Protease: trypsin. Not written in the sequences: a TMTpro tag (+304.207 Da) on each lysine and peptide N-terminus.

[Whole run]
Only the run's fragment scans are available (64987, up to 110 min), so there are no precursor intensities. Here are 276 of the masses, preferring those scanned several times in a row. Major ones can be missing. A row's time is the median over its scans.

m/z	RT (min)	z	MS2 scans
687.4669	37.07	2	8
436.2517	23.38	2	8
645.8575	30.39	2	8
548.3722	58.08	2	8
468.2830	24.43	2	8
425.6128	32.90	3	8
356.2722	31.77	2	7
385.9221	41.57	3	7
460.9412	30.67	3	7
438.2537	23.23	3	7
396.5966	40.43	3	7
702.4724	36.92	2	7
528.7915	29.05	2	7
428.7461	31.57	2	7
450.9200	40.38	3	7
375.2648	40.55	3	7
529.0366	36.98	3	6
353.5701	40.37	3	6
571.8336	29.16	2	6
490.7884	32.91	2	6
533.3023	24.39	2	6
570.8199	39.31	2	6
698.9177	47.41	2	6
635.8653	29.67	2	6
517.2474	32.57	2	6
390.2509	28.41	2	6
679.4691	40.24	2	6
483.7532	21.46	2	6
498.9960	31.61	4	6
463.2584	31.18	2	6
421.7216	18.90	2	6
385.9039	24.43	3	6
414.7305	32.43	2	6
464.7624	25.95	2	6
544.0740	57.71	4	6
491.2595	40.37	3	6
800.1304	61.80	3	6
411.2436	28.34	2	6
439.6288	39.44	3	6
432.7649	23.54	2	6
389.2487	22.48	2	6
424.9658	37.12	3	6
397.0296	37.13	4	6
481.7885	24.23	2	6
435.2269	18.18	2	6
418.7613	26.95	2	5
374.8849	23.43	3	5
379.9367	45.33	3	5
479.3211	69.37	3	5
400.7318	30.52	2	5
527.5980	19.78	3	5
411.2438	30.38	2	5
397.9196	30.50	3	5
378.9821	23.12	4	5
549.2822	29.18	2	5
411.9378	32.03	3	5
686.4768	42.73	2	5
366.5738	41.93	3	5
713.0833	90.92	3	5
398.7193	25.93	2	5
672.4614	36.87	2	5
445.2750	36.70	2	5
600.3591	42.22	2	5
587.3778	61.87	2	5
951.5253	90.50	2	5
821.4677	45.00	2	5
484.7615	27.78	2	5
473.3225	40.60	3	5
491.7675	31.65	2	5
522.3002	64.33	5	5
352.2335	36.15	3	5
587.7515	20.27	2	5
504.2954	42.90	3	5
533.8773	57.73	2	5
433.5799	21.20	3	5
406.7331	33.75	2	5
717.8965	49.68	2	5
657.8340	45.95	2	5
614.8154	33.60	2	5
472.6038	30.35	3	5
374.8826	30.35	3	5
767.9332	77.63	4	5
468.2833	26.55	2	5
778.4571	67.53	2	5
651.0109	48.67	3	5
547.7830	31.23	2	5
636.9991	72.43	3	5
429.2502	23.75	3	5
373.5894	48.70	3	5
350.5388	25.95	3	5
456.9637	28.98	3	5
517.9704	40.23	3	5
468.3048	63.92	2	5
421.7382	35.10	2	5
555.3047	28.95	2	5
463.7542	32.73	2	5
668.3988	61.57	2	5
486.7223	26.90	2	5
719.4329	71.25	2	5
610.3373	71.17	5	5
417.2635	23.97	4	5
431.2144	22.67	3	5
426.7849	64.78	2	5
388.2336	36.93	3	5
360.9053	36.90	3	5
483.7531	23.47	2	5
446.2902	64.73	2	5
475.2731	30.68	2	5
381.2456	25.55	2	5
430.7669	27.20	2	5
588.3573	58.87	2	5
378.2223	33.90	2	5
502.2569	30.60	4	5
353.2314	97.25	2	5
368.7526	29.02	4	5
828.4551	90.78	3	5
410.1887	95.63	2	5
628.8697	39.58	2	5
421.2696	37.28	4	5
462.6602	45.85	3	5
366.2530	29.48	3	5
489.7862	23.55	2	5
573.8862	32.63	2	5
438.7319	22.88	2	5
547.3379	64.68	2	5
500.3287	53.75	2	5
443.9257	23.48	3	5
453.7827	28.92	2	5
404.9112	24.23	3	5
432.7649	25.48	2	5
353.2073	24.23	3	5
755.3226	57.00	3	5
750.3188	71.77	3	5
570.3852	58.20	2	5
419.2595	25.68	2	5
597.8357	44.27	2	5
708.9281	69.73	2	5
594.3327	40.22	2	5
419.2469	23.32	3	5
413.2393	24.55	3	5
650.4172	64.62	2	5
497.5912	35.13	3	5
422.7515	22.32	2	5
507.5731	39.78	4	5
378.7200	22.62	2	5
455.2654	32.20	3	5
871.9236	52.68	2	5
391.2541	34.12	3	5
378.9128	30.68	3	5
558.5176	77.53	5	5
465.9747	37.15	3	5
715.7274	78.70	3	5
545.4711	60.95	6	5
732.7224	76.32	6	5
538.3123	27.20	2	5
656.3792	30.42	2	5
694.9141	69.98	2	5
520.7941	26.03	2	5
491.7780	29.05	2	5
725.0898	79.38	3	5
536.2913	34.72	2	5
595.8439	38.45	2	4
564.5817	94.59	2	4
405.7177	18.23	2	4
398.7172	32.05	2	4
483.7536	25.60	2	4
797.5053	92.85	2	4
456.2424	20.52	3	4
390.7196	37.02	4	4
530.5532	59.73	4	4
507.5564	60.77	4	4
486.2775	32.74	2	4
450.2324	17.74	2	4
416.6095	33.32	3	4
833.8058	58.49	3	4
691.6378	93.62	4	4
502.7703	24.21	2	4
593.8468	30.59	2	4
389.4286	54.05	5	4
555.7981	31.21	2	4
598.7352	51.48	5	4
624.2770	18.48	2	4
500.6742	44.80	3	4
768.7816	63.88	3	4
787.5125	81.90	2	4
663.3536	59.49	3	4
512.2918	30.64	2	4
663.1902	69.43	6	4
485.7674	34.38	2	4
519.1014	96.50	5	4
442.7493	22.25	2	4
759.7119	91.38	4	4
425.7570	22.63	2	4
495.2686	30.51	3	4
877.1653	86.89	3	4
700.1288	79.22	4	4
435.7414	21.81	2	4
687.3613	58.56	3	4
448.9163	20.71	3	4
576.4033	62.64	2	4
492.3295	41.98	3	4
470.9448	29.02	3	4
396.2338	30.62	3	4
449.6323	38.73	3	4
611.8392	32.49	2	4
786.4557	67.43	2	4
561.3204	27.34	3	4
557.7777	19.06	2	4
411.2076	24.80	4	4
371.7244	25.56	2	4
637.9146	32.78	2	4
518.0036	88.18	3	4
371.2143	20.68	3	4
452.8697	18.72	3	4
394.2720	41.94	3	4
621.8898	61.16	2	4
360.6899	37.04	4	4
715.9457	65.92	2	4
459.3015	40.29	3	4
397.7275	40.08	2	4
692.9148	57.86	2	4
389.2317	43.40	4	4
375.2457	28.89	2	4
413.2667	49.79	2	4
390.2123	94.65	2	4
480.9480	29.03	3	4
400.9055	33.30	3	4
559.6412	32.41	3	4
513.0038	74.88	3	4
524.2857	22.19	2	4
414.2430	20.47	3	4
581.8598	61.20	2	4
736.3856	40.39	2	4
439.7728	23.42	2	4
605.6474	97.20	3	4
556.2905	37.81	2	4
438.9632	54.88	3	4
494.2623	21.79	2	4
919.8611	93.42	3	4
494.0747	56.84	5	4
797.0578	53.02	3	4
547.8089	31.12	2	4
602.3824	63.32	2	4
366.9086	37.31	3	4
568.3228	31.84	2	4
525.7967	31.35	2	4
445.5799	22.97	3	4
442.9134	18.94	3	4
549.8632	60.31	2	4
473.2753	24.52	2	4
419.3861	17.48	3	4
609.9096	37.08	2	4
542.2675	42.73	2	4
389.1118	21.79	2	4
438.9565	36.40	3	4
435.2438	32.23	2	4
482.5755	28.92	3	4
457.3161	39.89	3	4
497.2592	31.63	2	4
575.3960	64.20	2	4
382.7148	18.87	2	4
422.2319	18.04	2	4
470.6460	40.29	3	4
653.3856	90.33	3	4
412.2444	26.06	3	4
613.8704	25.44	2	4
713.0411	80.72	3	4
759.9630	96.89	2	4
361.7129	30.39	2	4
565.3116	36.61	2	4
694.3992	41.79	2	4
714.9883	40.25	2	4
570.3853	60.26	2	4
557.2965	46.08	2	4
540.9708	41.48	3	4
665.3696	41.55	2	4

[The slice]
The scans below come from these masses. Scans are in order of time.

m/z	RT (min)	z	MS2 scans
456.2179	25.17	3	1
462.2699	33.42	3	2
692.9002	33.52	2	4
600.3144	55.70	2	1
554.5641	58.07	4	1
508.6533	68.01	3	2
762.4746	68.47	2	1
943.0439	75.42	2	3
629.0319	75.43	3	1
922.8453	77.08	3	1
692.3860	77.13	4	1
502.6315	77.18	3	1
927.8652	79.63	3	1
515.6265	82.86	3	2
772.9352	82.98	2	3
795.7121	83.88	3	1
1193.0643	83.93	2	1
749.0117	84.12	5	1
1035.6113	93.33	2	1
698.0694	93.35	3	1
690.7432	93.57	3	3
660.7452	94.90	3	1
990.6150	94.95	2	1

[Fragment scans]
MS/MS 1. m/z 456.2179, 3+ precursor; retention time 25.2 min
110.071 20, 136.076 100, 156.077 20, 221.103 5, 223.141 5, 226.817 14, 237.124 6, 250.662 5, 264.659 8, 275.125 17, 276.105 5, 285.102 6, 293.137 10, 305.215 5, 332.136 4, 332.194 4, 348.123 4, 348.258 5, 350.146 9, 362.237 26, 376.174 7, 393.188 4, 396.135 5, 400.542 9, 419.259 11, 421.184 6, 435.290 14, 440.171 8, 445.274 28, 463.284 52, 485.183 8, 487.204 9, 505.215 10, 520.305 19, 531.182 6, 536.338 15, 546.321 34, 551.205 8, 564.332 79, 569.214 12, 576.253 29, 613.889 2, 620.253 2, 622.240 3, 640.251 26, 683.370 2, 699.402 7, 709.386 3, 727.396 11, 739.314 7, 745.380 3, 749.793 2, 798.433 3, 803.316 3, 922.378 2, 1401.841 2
Peptide candidates:
  GTTYAEM[+15.9949]HH, confident
Ion assignments: 110.071: imm(H) | 136.076: imm(Y) | 156.077: y1 | 275.125: y2-H2O | 276.105: y4-H2O++ | 285.102: int. M[+15.9949]H | 293.137: y2 | 305.215: tag ion | 348.123: int. AEM[+15.9949] | 362.237: b1 | 376.174: y3-CH4SO | 435.290: a2 | 440.171: y3 | 445.274: b2-H2O | 463.284: b2 | 485.183: int. AEM[+15.9949]H | 505.215: y4-CH4SO | 536.338: a3 | 546.321: b3-H2O | 551.205: y4-H2O | 564.332: b3 | 569.214: y4 | 576.253: y5-CH4SO | 622.240: y5-H2O | 640.251: y5 | 699.402: a4 | 709.386: b4-H2O | 727.396: b4 | 739.314: y6-CH4SO | 798.433: b5 | 803.316: y6

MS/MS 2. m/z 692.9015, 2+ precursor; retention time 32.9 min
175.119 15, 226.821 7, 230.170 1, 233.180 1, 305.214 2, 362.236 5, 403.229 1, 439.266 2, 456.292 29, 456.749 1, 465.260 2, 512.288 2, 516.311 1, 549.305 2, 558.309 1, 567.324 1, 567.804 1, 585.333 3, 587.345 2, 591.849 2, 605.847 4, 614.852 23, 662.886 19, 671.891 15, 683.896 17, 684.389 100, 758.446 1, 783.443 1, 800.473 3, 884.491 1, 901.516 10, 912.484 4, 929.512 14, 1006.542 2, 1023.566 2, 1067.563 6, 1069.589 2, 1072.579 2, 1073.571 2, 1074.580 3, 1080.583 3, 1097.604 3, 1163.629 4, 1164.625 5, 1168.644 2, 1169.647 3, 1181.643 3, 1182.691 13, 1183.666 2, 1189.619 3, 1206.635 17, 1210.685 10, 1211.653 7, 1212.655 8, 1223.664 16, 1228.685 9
Peptide candidates:
  GPGAGREPAIR, confident
Ion assignments: 175.119: y1 | 305.214: tag ion | 362.236: b1 | 439.266: y4-NH3 | 456.292: y4 | 456.749: b7-NH3++ | 465.260: b7++ | 512.288: y10++ | 516.311: b3 | 549.305: b9++ | 567.324: y5-H2O | 585.333: y5 | 587.345: b4 | 605.847: b10++ | 683.896: precursor-H2O++ | 684.389: precursor-NH3++ | 783.443: b6-NH3 | 800.473: b6 | 901.516: a7 | 912.484: b7-NH3 | 929.512: b7 | 1006.542: y10-NH3 | 1023.566: y10 | 1080.583: b9-NH3 | 1097.604: b9 | 1182.691: a10 | 1210.685: b10

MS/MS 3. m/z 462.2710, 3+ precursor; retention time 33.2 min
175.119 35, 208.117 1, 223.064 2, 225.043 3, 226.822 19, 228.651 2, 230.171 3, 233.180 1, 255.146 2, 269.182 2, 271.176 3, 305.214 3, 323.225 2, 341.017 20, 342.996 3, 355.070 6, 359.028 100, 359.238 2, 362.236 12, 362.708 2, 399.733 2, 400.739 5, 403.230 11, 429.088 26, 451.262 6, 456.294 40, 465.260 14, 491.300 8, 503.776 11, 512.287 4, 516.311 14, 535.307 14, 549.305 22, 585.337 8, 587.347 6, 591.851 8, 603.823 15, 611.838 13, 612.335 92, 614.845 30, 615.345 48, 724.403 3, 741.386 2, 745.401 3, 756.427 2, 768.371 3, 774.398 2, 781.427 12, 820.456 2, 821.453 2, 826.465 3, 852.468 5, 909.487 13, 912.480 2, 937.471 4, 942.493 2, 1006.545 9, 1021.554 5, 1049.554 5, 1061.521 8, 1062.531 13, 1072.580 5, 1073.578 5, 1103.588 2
Same neutral mass as scan 2, in a different charge state and at about the same time. The peaks in common include that scan's b3, b4, b7++, b9++, y1, y4, y5 and y10++.
Peptide candidates:
  GPGAGREPAIR, confident
Ion assignments: 175.119: y1 | 228.651: y4++ | 271.176: y2-NH3 | 305.214: tag ion | 359.238: y3 | 362.236: b1 | 362.708: y6-NH3++ | 399.733: y7++ | 400.739: b6++ | 456.294: y4 | 465.260: b7++ | 503.776: y10-NH3++ | 512.287: y10++ | 516.311: b3 | 549.305: b9++ | 585.337: y5 | 587.347: b4 | 781.427: y7-NH3 | 852.468: y8-NH3 | 909.487: y9-NH3 | 912.480: b7-NH3 | 1006.545: y10-NH3

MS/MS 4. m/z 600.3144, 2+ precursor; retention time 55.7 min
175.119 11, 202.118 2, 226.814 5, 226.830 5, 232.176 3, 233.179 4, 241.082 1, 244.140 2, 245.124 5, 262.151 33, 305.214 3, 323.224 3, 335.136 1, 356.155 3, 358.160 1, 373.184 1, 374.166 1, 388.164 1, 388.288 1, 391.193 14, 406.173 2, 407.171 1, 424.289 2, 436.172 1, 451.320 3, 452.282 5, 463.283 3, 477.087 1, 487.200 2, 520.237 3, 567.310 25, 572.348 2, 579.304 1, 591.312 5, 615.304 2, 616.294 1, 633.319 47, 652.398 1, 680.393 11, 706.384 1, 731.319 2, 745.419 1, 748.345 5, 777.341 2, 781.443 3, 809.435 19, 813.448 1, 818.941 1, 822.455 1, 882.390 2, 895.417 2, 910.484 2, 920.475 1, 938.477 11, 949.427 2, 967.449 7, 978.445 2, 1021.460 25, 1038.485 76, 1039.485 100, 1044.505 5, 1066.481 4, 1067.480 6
Peptide candidates:
  FDLEESR, confident
Ion assignments: 175.119: y1 | 244.140: y2-H2O | 245.124: y2-NH3 | 262.151: y2 | 305.214: tag ion | 358.160: int. DLE | 373.184: y3-H2O | 374.166: y3-NH3 | 391.193: y3 | 424.289: a1 | 452.282: b1 | 487.200: int. DLEE | 520.237: y4 | 567.310: b2 | 591.312: precursor-H2O++ | 615.304: y5-H2O | 616.294: y5-NH3 | 633.319: y5 | 652.398: a3 | 680.393: b3 | 731.319: y6-NH3 | 748.345: y6 | 781.443: a4 | 809.435: b4 | 910.484: a5 | 920.475: b5-H2O | 938.477: b5

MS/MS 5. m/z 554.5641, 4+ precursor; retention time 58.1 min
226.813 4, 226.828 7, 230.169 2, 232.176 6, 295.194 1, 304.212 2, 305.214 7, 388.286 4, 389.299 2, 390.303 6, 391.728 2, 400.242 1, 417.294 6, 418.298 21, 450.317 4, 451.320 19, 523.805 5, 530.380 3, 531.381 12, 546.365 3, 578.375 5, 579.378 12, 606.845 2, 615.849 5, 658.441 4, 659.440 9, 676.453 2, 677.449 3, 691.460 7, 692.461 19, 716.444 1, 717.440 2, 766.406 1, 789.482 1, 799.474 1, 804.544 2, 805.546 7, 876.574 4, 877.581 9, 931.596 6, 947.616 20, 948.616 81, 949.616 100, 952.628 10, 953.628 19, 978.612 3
Peptide candidates:
  RVWVSNPSWPNHK, fairly confident
Ion assignments: 305.214: tag ion | 391.728: y4-NH3++ | 400.242: y4++ | 451.320: y1 | 523.805: b6++ | 606.845: b8-H2O++ | 615.849: b8++ | 799.474: y4

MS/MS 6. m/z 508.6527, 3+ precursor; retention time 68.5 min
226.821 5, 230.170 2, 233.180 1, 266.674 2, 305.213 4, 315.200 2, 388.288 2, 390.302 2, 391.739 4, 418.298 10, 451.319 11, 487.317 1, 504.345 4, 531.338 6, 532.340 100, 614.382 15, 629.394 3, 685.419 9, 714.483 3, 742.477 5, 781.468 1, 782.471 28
Peptide candidates:
  LNPLPAYK, confident
Ion assignments: 305.213: tag ion | 390.302: a1 | 391.739: y4++ | 418.298: b1 | 451.319: y1 | 504.345: a2 | 532.340: b2 | 614.382: y2 | 629.394: b3 | 685.419: y3 | 714.483: a4 | 742.477: b4 | 782.471: y4

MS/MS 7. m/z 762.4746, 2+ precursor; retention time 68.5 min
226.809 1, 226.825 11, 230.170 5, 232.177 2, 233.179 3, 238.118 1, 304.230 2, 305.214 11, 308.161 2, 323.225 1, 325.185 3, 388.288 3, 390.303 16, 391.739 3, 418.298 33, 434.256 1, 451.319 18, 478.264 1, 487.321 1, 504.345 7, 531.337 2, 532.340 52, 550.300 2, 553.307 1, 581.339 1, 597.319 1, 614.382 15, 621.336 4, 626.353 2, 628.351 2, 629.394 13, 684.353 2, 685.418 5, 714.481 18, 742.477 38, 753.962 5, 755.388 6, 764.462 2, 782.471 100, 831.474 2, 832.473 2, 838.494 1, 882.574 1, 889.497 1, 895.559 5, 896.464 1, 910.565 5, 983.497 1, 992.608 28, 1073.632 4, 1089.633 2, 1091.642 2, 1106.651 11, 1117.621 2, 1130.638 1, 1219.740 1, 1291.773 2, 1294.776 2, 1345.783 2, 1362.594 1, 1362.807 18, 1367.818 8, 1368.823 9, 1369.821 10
The same neutral mass as scan 6, at another charge and at about the same time. Shared peaks include that scan's b2, b3, b4, y1, y2, y3, y4 and y4++.
Peptide candidates:
  LNPLPAYK, confident
Ion assignments: 305.214: tag ion | 325.185: int. NPL | 390.303: a1 | 391.739: y4++ | 418.298: b1 | 451.319: y1 | 504.345: a2 | 532.340: b2 | 614.382: y2 | 629.394: b3 | 685.418: y3 | 714.481: a4 | 742.477: b4 | 753.962: precursor-NH3++ | 764.462: y4-H2O | 782.471: y4 | 882.574: a6 | 895.559: y5 | 910.565: b6 | 992.608: y6 | 1073.632: b7 | 1089.633: y7-NH3 | 1106.651: y7

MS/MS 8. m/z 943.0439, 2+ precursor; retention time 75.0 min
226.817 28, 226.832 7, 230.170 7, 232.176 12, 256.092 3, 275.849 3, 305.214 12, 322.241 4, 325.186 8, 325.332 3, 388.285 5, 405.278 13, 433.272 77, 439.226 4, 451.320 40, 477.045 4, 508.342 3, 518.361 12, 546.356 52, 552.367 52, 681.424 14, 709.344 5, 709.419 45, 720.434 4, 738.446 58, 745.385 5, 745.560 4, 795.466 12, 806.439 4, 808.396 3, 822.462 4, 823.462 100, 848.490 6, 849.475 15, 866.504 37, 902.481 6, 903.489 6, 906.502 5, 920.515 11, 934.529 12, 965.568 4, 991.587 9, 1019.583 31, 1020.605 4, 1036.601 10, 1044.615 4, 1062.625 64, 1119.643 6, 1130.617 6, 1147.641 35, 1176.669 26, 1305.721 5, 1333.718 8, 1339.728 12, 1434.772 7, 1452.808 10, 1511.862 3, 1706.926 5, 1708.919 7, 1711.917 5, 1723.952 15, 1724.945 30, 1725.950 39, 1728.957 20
Peptide candidates:
  QLYNPVQWTK, confident
Ion assignments: 305.214: tag ion | 325.186: int. PVQ | 405.278: a1 | 433.272: b1 | 439.226: int. NPVQ | 451.320: y1 | 518.361: a2 | 546.356: b2 | 552.367: y2 | 681.424: a3 | 709.419: b3 | 720.434: y3-H2O | 738.446: y3 | 795.466: a4 | 806.439: b4-NH3 | 823.462: b4 | 848.490: y4-H2O | 849.475: y4-NH3 | 866.504: y4 | 903.489: b5-NH3 | 920.515: b5 | 934.529: precursor-NH3++ | 965.568: y5 | 991.587: a6 | 1019.583: b6 | 1044.615: y6-H2O | 1062.625: y6 | 1119.643: a7 | 1130.617: b7-NH3 | 1147.641: b7 | 1176.669: y7 | 1305.721: a8 | 1333.718: b8 | 1339.728: y8 | 1434.772: b9 | 1452.808: y9

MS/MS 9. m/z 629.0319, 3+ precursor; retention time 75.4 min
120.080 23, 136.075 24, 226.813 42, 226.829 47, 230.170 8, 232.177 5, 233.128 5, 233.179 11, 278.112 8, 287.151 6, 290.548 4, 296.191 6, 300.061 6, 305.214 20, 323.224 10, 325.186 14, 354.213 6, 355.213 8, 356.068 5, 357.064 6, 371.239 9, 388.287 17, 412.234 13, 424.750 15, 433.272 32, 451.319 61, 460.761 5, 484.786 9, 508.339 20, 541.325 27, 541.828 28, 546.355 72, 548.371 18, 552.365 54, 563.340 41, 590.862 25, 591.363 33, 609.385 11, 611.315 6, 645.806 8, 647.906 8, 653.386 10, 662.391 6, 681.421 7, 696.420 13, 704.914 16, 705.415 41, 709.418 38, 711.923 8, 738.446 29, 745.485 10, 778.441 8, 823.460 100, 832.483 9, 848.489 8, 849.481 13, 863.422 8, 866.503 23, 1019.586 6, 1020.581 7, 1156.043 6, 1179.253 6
The same neutral mass as scan 8, at another charge and at about the same time. Shared peaks include that scan's b2, b3, b4, b6, y1, y2, y3 and y4.
Peptide candidates:
  QLYNPVQWTK, confident
Ion assignments: 136.075: imm(Y) | 278.112: int. YN | 305.214: tag ion | 325.186: int. PVQ | 424.750: y4-H2O++ | 433.272: b1 | 451.319: y1 | 546.355: b2 | 552.365: y2 | 681.421: a3 | 709.418: b3 | 738.446: y3 | 823.460: b4 | 848.489: y4-H2O | 849.481: y4-NH3 | 866.503: y4 | 1019.586: b6 | 1020.581: b6 13C

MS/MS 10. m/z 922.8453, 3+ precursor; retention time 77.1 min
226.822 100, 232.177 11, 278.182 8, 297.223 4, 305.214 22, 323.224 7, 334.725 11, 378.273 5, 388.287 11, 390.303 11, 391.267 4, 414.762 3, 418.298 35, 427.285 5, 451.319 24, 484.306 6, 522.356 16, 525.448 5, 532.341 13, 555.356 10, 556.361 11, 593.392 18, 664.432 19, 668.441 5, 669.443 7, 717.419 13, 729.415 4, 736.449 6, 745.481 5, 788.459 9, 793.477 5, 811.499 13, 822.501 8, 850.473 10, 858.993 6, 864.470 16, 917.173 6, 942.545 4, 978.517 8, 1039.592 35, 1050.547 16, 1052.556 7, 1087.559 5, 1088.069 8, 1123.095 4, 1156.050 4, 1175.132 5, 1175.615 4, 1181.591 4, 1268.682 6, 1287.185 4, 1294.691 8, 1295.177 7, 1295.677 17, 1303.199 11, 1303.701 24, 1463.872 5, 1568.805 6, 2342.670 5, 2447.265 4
Peptide candidates:
  INGQAFDMNKPMFAAAK, confident
Ion assignments: 305.214: tag ion | 390.303: a1 | 418.298: b1 | 451.319: y1 | 522.356: y2 | 532.341: b2 | 593.392: y3 | 664.432: y4 | 717.419: b4 | 736.449: y8++ | 788.459: b5 | 793.477: y9++ | 811.499: y5 | 850.473: y10-NH3++ | 858.993: y10++ | 864.470: b10++ | 917.173: precursor-NH3+++ | 942.545: y6 | 978.517: b12++ | 1039.592: y7 | 1050.547: b7 | 1087.559: b14++ | 1088.069: b14++ 13C | 1123.095: b15++ | 1175.132: y16++ | 1181.591: b8

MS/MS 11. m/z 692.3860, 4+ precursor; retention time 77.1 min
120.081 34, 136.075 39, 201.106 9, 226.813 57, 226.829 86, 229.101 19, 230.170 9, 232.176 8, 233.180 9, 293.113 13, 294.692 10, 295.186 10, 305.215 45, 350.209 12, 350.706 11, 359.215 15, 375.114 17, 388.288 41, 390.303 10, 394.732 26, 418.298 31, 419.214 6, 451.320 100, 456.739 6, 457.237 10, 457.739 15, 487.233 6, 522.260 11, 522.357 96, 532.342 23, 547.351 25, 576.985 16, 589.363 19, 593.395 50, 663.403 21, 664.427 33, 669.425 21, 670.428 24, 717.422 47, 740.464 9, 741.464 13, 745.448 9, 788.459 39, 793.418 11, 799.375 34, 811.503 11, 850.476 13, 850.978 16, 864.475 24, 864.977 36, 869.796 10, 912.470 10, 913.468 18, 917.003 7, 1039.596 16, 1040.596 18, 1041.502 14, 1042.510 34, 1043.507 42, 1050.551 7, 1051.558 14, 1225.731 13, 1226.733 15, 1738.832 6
Same neutral mass as scan 10, at another charge and at about the same time. Recurring here: scan 10's b7, b10++, y1, y2, y3, y4, y5 and y7.
Peptide candidates:
  INGQAFDMNKPMFAAAK, confident
Ion assignments: 120.081: imm(F) | 305.215: tag ion | 390.303: a1 | 418.298: b1 | 451.320: y1 | 522.357: y2 | 532.342: b2 | 589.363: b3 | 593.395: y3 | 664.427: y4 | 717.422: b4 | 788.459: b5 | 793.418: int. DMNK | 811.503: y5 | 850.476: y10-NH3++ | 850.978: y10-NH3++ 13C | 864.475: b10++ | 864.977: b10++ 13C | 1039.596: y7 | 1040.596: y7 13C | 1050.551: b7

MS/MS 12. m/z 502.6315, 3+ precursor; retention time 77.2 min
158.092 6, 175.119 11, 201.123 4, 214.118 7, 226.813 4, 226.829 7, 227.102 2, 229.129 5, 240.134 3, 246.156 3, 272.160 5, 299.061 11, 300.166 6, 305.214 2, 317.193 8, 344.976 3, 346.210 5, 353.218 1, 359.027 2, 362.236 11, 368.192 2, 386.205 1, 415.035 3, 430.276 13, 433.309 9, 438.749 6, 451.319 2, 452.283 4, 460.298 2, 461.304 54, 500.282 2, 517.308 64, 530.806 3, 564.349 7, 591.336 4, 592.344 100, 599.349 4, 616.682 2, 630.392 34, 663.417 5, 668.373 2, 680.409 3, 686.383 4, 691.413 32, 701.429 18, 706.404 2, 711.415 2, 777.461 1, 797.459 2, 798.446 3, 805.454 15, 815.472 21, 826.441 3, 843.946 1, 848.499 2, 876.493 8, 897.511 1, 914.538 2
Peptide candidates:
  GVMVNALSLAAR, confident
Ion assignments: 158.092: y1-NH3 | 175.119: y1 | 201.123: int. LS | 214.118: int. VN | 229.129: y2-NH3 | 246.156: y2 | 272.160: int. ALS | 300.166: y3-NH3 | 305.214: tag ion | 317.193: y3 | 362.236: b1 | 386.205: int. NALS | 430.276: y4 | 433.309: a2 | 461.304: b2 | 500.282: y5-NH3 | 517.308: y5 | 564.349: a3 | 592.344: b3 | 630.392: y6 | 663.417: a4 | 691.413: b4 | 701.429: y7 | 777.461: a5 | 797.459: y8-H2O | 798.446: y8-NH3 | 805.454: b5 | 815.472: y8 | 848.499: a6 | 876.493: b6 | 897.511: y9-NH3 | 914.538: y9

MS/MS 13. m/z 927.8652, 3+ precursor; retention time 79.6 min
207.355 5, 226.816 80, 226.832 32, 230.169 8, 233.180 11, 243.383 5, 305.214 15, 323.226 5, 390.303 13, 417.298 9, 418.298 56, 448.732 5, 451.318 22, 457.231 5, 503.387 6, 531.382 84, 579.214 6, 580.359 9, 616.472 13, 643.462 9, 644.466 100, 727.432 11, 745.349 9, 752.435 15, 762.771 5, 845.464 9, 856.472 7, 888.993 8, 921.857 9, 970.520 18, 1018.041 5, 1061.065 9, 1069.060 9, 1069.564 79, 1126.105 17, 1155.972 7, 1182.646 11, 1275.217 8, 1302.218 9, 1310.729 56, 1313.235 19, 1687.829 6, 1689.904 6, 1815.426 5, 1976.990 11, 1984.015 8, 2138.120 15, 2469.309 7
Peptide candidates:
  LLLPYTSGETKNEFEK, confident
Ion assignments: 305.214: tag ion | 390.303: a1 | 418.298: b1 | 451.318: y1 | 503.387: a2 | 531.382: b2 | 580.359: y2 | 616.472: a3 | 644.466: b3 | 727.432: y3 | 752.435: y7++ | 845.464: y9++ | 856.472: y4 | 921.857: precursor-H2O+++ | 970.520: y5 | 1069.564: y13++ | 1126.105: y14++ | 1182.646: y15++ | 2138.120: y13

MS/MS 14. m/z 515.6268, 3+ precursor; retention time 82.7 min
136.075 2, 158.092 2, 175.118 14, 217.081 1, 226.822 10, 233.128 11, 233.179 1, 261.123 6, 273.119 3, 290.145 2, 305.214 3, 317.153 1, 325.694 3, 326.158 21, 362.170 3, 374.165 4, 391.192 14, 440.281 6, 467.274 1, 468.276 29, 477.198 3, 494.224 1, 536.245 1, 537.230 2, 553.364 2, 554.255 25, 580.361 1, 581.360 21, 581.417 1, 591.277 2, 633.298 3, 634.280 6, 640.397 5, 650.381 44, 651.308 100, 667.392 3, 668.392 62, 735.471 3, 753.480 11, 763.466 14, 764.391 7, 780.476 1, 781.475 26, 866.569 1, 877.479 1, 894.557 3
Peptide candidates:
  YLSLLPYTDR, confident
Ion assignments: 136.075: imm(Y) | 158.092: y1-NH3 | 175.118: y1 | 217.081: int. TD | 233.128: int. PY-CO | 261.123: int. PY | 273.119: y2-NH3 | 290.145: y2 | 305.214: tag ion | 317.153: y5-H2O++ | 326.158: y5++ | 362.170: int. PYT | 374.165: y3-NH3 | 391.192: y3 | 440.281: a1 | 468.276: b1 | 477.198: int. PYTD | 536.245: y4-H2O | 537.230: y4-NH3 | 553.364: a2 | 554.255: y4 | 581.360: b2 | 633.298: y5-H2O | 634.280: y5-NH3 | 640.397: a3 | 650.381: b3-H2O | 651.308: y5 | 668.392: b3 | 753.480: a4 | 763.466: b4-H2O | 764.391: y6 | 781.475: b4 | 866.569: a5 | 877.479: y7 | 894.557: b5

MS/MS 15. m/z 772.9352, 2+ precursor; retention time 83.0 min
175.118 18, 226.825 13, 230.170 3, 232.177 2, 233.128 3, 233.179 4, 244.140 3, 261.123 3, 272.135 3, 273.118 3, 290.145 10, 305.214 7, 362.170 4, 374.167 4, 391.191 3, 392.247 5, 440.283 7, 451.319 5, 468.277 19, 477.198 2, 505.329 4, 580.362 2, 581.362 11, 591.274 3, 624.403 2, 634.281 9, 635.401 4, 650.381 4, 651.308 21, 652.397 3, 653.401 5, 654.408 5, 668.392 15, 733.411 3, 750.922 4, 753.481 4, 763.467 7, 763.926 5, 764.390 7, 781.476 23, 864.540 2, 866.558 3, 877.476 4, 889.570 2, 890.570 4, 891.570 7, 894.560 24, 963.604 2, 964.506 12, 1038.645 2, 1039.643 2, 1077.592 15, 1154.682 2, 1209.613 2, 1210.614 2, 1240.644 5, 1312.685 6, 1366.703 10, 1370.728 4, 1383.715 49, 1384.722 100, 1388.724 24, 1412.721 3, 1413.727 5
The same neutral mass as scan 14, in a different charge state and at about the same time. The peaks in common include that scan's b4, b5, y1, y2, y3, y5, y6 and y7.
Peptide candidates:
  YLSLLPYTDR, confident
Ion assignments: 175.118: y1 | 233.128: int. PY-CO | 261.123: int. PY | 272.135: y2-H2O | 273.118: y2-NH3 | 290.145: y2 | 305.214: tag ion | 362.170: int. PYT | 374.167: y3-NH3 | 391.191: y3 | 440.283: a1 | 468.277: b1 | 477.198: int. PYTD | 581.362: b2 | 634.281: y5-NH3 | 650.381: b3-H2O | 651.308: y5 | 668.392: b3 | 753.481: a4 | 763.467: b4-H2O | 763.926: precursor-H2O++ | 764.390: y6 | 781.476: b4 | 877.476: y7 | 894.560: b5 | 964.506: y8 | 1077.592: y9 | 1154.682: b7

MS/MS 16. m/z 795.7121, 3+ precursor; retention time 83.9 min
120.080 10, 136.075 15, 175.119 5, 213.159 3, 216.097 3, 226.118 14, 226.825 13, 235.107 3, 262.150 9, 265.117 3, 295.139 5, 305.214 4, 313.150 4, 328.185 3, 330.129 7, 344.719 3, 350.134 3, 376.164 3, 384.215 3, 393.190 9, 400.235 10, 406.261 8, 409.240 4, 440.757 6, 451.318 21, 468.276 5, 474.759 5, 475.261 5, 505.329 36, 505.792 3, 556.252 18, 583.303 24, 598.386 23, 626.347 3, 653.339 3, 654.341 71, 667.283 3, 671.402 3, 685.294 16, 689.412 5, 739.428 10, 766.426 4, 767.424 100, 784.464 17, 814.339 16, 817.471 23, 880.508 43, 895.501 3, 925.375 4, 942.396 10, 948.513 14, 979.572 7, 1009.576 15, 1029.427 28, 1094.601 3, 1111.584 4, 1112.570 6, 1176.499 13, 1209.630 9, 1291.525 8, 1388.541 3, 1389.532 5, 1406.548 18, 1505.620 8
Peptide candidates:
  YDAILVDDFSQEEYMSR, confident
Ion assignments: 120.080: imm(F) | 136.075: imm(Y) | 175.119: y1 | 213.159: int. LV | 216.097: int. SQ | 235.107: int. FS | 262.150: y2 | 305.214: tag ion | 328.185: int. LVD | 330.129: int. VDD | 350.134: int. DFS | 376.164: y3-NH3 | 393.190: y3 | 468.276: b1 | 556.252: y4 | 583.303: b2 | 626.347: a3 | 654.341: b3 | 667.283: y5-H2O | 685.294: y5 | 739.428: a4 | 767.424: b4 | 814.339: y6 | 880.508: b5 | 925.375: y7-NH3 | 942.396: y7 | 979.572: b6 | 1029.427: y8 | 1094.601: b7 | 1176.499: y9 | 1209.630: b8 | 1291.525: y10 | 1388.541: y11-H2O | 1389.532: y11-NH3 | 1406.548: y11 | 1505.620: y12
Another precursor seems to contribute: TVPSQMYYTPQWFK, 3+, precursor 795.43. Ions: 451.318: y1 | 505.329: b2 | 598.386: y2 | 689.412: b4 | 784.464: y3 | 817.471: b5 | 948.513: b6 | 1009.576: y5

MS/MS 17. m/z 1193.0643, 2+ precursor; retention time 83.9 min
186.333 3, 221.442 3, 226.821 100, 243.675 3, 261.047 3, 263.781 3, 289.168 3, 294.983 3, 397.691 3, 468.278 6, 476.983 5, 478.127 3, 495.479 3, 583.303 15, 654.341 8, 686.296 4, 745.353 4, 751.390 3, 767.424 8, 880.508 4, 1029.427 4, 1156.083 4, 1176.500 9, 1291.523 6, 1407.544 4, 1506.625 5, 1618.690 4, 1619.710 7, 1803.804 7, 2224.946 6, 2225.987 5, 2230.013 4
The same neutral mass as scan 16, in a different charge state and at about the same time. The peaks in common include that scan's b1, b2, b3, b4, b5, y8, y9 and y10.
Peptide candidates:
  YDAILVDDFSQEEYMSR, confident
Ion assignments: 468.278: b1 | 583.303: b2 | 654.341: b3 | 767.424: b4 | 880.508: b5 | 1029.427: y8 | 1176.500: y9 | 1291.523: y10 | 1618.690: y13

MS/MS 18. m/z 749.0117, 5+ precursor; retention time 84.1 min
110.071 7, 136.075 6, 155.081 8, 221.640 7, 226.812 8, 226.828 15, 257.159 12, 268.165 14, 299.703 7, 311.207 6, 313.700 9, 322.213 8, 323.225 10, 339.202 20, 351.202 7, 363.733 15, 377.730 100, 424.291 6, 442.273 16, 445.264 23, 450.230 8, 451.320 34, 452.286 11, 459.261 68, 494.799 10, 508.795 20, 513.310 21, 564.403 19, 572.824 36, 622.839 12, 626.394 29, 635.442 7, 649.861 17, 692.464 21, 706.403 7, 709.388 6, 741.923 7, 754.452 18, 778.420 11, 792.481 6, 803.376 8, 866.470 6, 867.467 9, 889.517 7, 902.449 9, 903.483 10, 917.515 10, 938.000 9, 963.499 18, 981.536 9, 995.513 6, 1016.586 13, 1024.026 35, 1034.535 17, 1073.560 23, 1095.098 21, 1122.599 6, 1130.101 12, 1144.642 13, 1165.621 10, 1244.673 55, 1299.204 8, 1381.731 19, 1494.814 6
Peptide candidates:
  HALQYVQPGLALVGDAAHTIHPLAGQGVNLGYR, confident
Ion assignments: 110.071: imm(H) | 136.075: imm(Y) | 155.081: int. PG | 221.640: b1++ | 257.159: b2++ | 268.165: int. PGL | 313.700: b3++ | 339.202: int. PGLA | 377.730: b4++ | 442.273: b1 | 452.286: int. PGLAL | 459.261: b5++ | 508.795: b6++ | 513.310: b2 | 572.824: b7++ | 622.839: y12++ | 626.394: b3 | 649.861: b9++ | 706.403: b10++ | 741.923: b11++ | 754.452: b4 | 778.420: y7 | 866.470: y26+++ | 889.517: a5 | 917.515: b5 | 938.000: y18++ | 963.499: y9 | 995.513: y19++ | 1016.586: b6 | 1024.026: y20++ | 1034.535: y10 | 1073.560: y21++ | 1130.101: y22++ | 1144.642: b7 | 1165.621: y23++ | 1244.673: y12 | 1299.204: y26++ | 1381.731: y13 | 1494.814: y14

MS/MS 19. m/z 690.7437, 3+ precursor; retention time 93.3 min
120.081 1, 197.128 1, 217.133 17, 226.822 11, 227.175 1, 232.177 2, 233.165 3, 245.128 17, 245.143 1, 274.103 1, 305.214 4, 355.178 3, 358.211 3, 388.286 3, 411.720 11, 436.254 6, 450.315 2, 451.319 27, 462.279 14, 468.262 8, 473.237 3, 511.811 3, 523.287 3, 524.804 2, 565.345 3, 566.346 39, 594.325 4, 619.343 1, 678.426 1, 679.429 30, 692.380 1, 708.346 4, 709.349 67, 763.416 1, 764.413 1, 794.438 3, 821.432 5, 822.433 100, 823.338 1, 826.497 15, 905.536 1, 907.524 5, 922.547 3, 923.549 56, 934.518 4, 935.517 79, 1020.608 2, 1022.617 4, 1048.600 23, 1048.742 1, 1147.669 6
Peptide candidates:
  MSADLLIVPFIDK, confident
Ion assignments: 120.081: imm(F) | 197.128: int. VP | 217.133: int. PF-CO | 227.175: int. LL | 245.128: int. PF | 274.103: int. SAD | 305.214: tag ion | 358.211: int. PFI | 436.254: b1 | 451.319: y1 | 462.279: y5++ | 473.237: int. PFID | 511.811: y6++ | 523.287: b2 | 566.346: y2 | 594.325: b3 | 679.429: y3 | 709.349: b4 | 794.438: a5 | 822.433: b5 | 826.497: y4 | 905.536: y5-H2O | 907.524: a6 | 923.549: y5 | 935.517: b6 | 1020.608: a7 | 1022.617: y6 | 1048.600: b7 | 1147.669: b8

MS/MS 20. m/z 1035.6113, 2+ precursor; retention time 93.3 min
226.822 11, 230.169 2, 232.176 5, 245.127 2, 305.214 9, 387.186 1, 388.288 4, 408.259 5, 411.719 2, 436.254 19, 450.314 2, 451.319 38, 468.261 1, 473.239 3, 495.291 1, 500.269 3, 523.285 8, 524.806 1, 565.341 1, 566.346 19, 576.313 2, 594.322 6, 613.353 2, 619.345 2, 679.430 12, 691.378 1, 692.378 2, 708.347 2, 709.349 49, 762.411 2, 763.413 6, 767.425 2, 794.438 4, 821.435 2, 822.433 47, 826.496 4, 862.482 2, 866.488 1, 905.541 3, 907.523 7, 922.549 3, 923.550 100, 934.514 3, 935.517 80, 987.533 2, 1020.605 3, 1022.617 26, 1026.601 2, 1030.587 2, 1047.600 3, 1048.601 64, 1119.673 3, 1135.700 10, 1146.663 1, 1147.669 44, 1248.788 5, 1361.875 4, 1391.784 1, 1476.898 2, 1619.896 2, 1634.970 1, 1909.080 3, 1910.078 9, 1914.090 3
The same neutral mass as scan 19, at another charge and at about the same time. Recurring here: scan 19's b7, b8, y1, y2, y3, y4, y5 and y6.
Peptide candidates:
  MSADLLIVPFIDK, confident
Ion assignments: 245.127: int. PF | 305.214: tag ion | 387.186: int. SADL | 408.259: a1 | 436.254: b1 | 451.319: y1 | 473.239: int. PFID | 495.291: a2 | 523.285: b2 | 566.346: y2 | 576.313: b3-H2O | 594.322: b3 | 679.430: y3 | 709.349: b4 | 794.438: a5 | 822.433: b5 | 826.496: y4 | 905.541: y5-H2O | 907.523: a6 | 923.550: y5 | 935.517: b6 | 1020.605: a7 | 1022.617: y6 | 1026.601: precursor-H2O++ | 1030.587: b7-H2O | 1048.601: b7 | 1119.673: a8 | 1135.700: y7 | 1147.669: b8 | 1248.788: y8 | 1361.875: y9 | 1391.784: b10 | 1476.898: y10 | 1619.896: b12 | 1634.970: y12

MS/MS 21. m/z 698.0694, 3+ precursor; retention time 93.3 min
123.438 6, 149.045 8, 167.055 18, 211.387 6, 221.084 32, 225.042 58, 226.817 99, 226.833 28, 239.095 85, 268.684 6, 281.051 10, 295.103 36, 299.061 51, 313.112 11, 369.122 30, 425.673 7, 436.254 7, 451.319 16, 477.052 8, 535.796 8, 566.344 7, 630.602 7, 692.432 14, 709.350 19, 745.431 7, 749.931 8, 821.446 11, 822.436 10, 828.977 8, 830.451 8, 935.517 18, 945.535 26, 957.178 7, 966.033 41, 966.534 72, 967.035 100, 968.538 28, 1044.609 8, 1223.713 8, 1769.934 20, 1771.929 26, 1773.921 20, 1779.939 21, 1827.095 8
Peptide candidates:
  MSADLLIVPFIDK with a sodium ion in place of a proton (+21.982 Da) (unlocalised), tentative
Ion assignments: 436.254: b1 | 451.319: y1 | 692.432: y9++ | 709.350: b4 | 822.436: b5 | 828.977: y12++ | 935.517: b6 | 945.535: y5 | 1044.609: y6

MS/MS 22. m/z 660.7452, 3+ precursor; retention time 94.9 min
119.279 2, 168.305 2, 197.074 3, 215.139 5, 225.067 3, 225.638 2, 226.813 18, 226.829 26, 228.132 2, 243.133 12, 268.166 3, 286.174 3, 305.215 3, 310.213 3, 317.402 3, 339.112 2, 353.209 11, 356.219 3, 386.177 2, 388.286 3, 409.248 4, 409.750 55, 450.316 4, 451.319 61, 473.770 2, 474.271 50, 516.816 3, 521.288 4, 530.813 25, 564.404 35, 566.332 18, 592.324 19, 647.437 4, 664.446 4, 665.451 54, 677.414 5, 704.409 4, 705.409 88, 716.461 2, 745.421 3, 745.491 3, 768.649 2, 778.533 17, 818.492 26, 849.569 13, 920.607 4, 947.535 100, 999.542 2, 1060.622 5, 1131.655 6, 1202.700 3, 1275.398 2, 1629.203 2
Peptide candidates:
  TDALLEIAAITLK, confident
Ion assignments: 215.139: int. IT | 243.133: int. LE | 268.166: int. AIT-H2O | 286.174: int. AIT | 305.215: tag ion | 356.219: int. LLE | 451.319: y1 | 521.288: b2 | 564.404: y2 | 592.324: b3 | 647.437: y3-H2O | 665.451: y3 | 677.414: a4 | 705.409: b4 | 778.533: y4 | 818.492: b5 | 849.569: y5 | 920.607: y6 | 947.535: b6 | 1060.622: b7 | 1131.655: b8 | 1202.700: b9

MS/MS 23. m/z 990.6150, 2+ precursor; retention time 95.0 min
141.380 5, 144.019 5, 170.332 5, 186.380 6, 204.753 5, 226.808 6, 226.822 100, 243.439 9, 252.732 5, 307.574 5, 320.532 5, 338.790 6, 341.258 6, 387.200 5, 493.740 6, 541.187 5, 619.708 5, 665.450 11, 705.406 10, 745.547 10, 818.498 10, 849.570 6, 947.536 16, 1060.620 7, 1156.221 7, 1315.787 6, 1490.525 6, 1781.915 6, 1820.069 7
Same neutral mass as scan 22, at another charge and at about the same time. Shared peaks include that scan's b4, b5, b6, b7, y3 and y5.
Peptide candidates:
  TDALLEIAAITLK, confident
Ion assignments: 665.450: y3 | 705.406: b4 | 818.498: b5 | 849.570: y5 | 947.536: b6 | 1060.620: b7 | 1315.787: b10

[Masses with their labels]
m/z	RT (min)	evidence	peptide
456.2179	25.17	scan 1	GTTYAEM[+15.9949]HH
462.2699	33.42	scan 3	GPGAGREPAIR
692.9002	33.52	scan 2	GPGAGREPAIR
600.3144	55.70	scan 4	FDLEESR
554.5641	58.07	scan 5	RVWVSNPSWPNHK
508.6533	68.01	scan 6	LNPLPAYK
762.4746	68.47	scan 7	LNPLPAYK
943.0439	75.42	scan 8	QLYNPVQWTK
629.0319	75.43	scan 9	QLYNPVQWTK
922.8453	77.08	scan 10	INGQAFDMNKPMFAAAK
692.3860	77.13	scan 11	INGQAFDMNKPMFAAAK
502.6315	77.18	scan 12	GVMVNALSLAAR
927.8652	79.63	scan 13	LLLPYTSGETKNEFEK
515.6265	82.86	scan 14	YLSLLPYTDR
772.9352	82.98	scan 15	YLSLLPYTDR
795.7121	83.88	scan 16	YDAILVDDFSQEEYMSR
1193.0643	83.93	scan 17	YDAILVDDFSQEEYMSR
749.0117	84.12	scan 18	HALQYVQPGLALVGDAAHTIHPLAGQGVNLGYR
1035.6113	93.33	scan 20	MSADLLIVPFIDK
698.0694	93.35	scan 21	MSADLLIVPFIDK, carrying a sodium ion in place of a proton (+21.982 Da) at an undetermined site (only a guess)
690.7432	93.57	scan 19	MSADLLIVPFIDK
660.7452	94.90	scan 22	TDALLEIAAITLK
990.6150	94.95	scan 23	TDALLEIAAITLK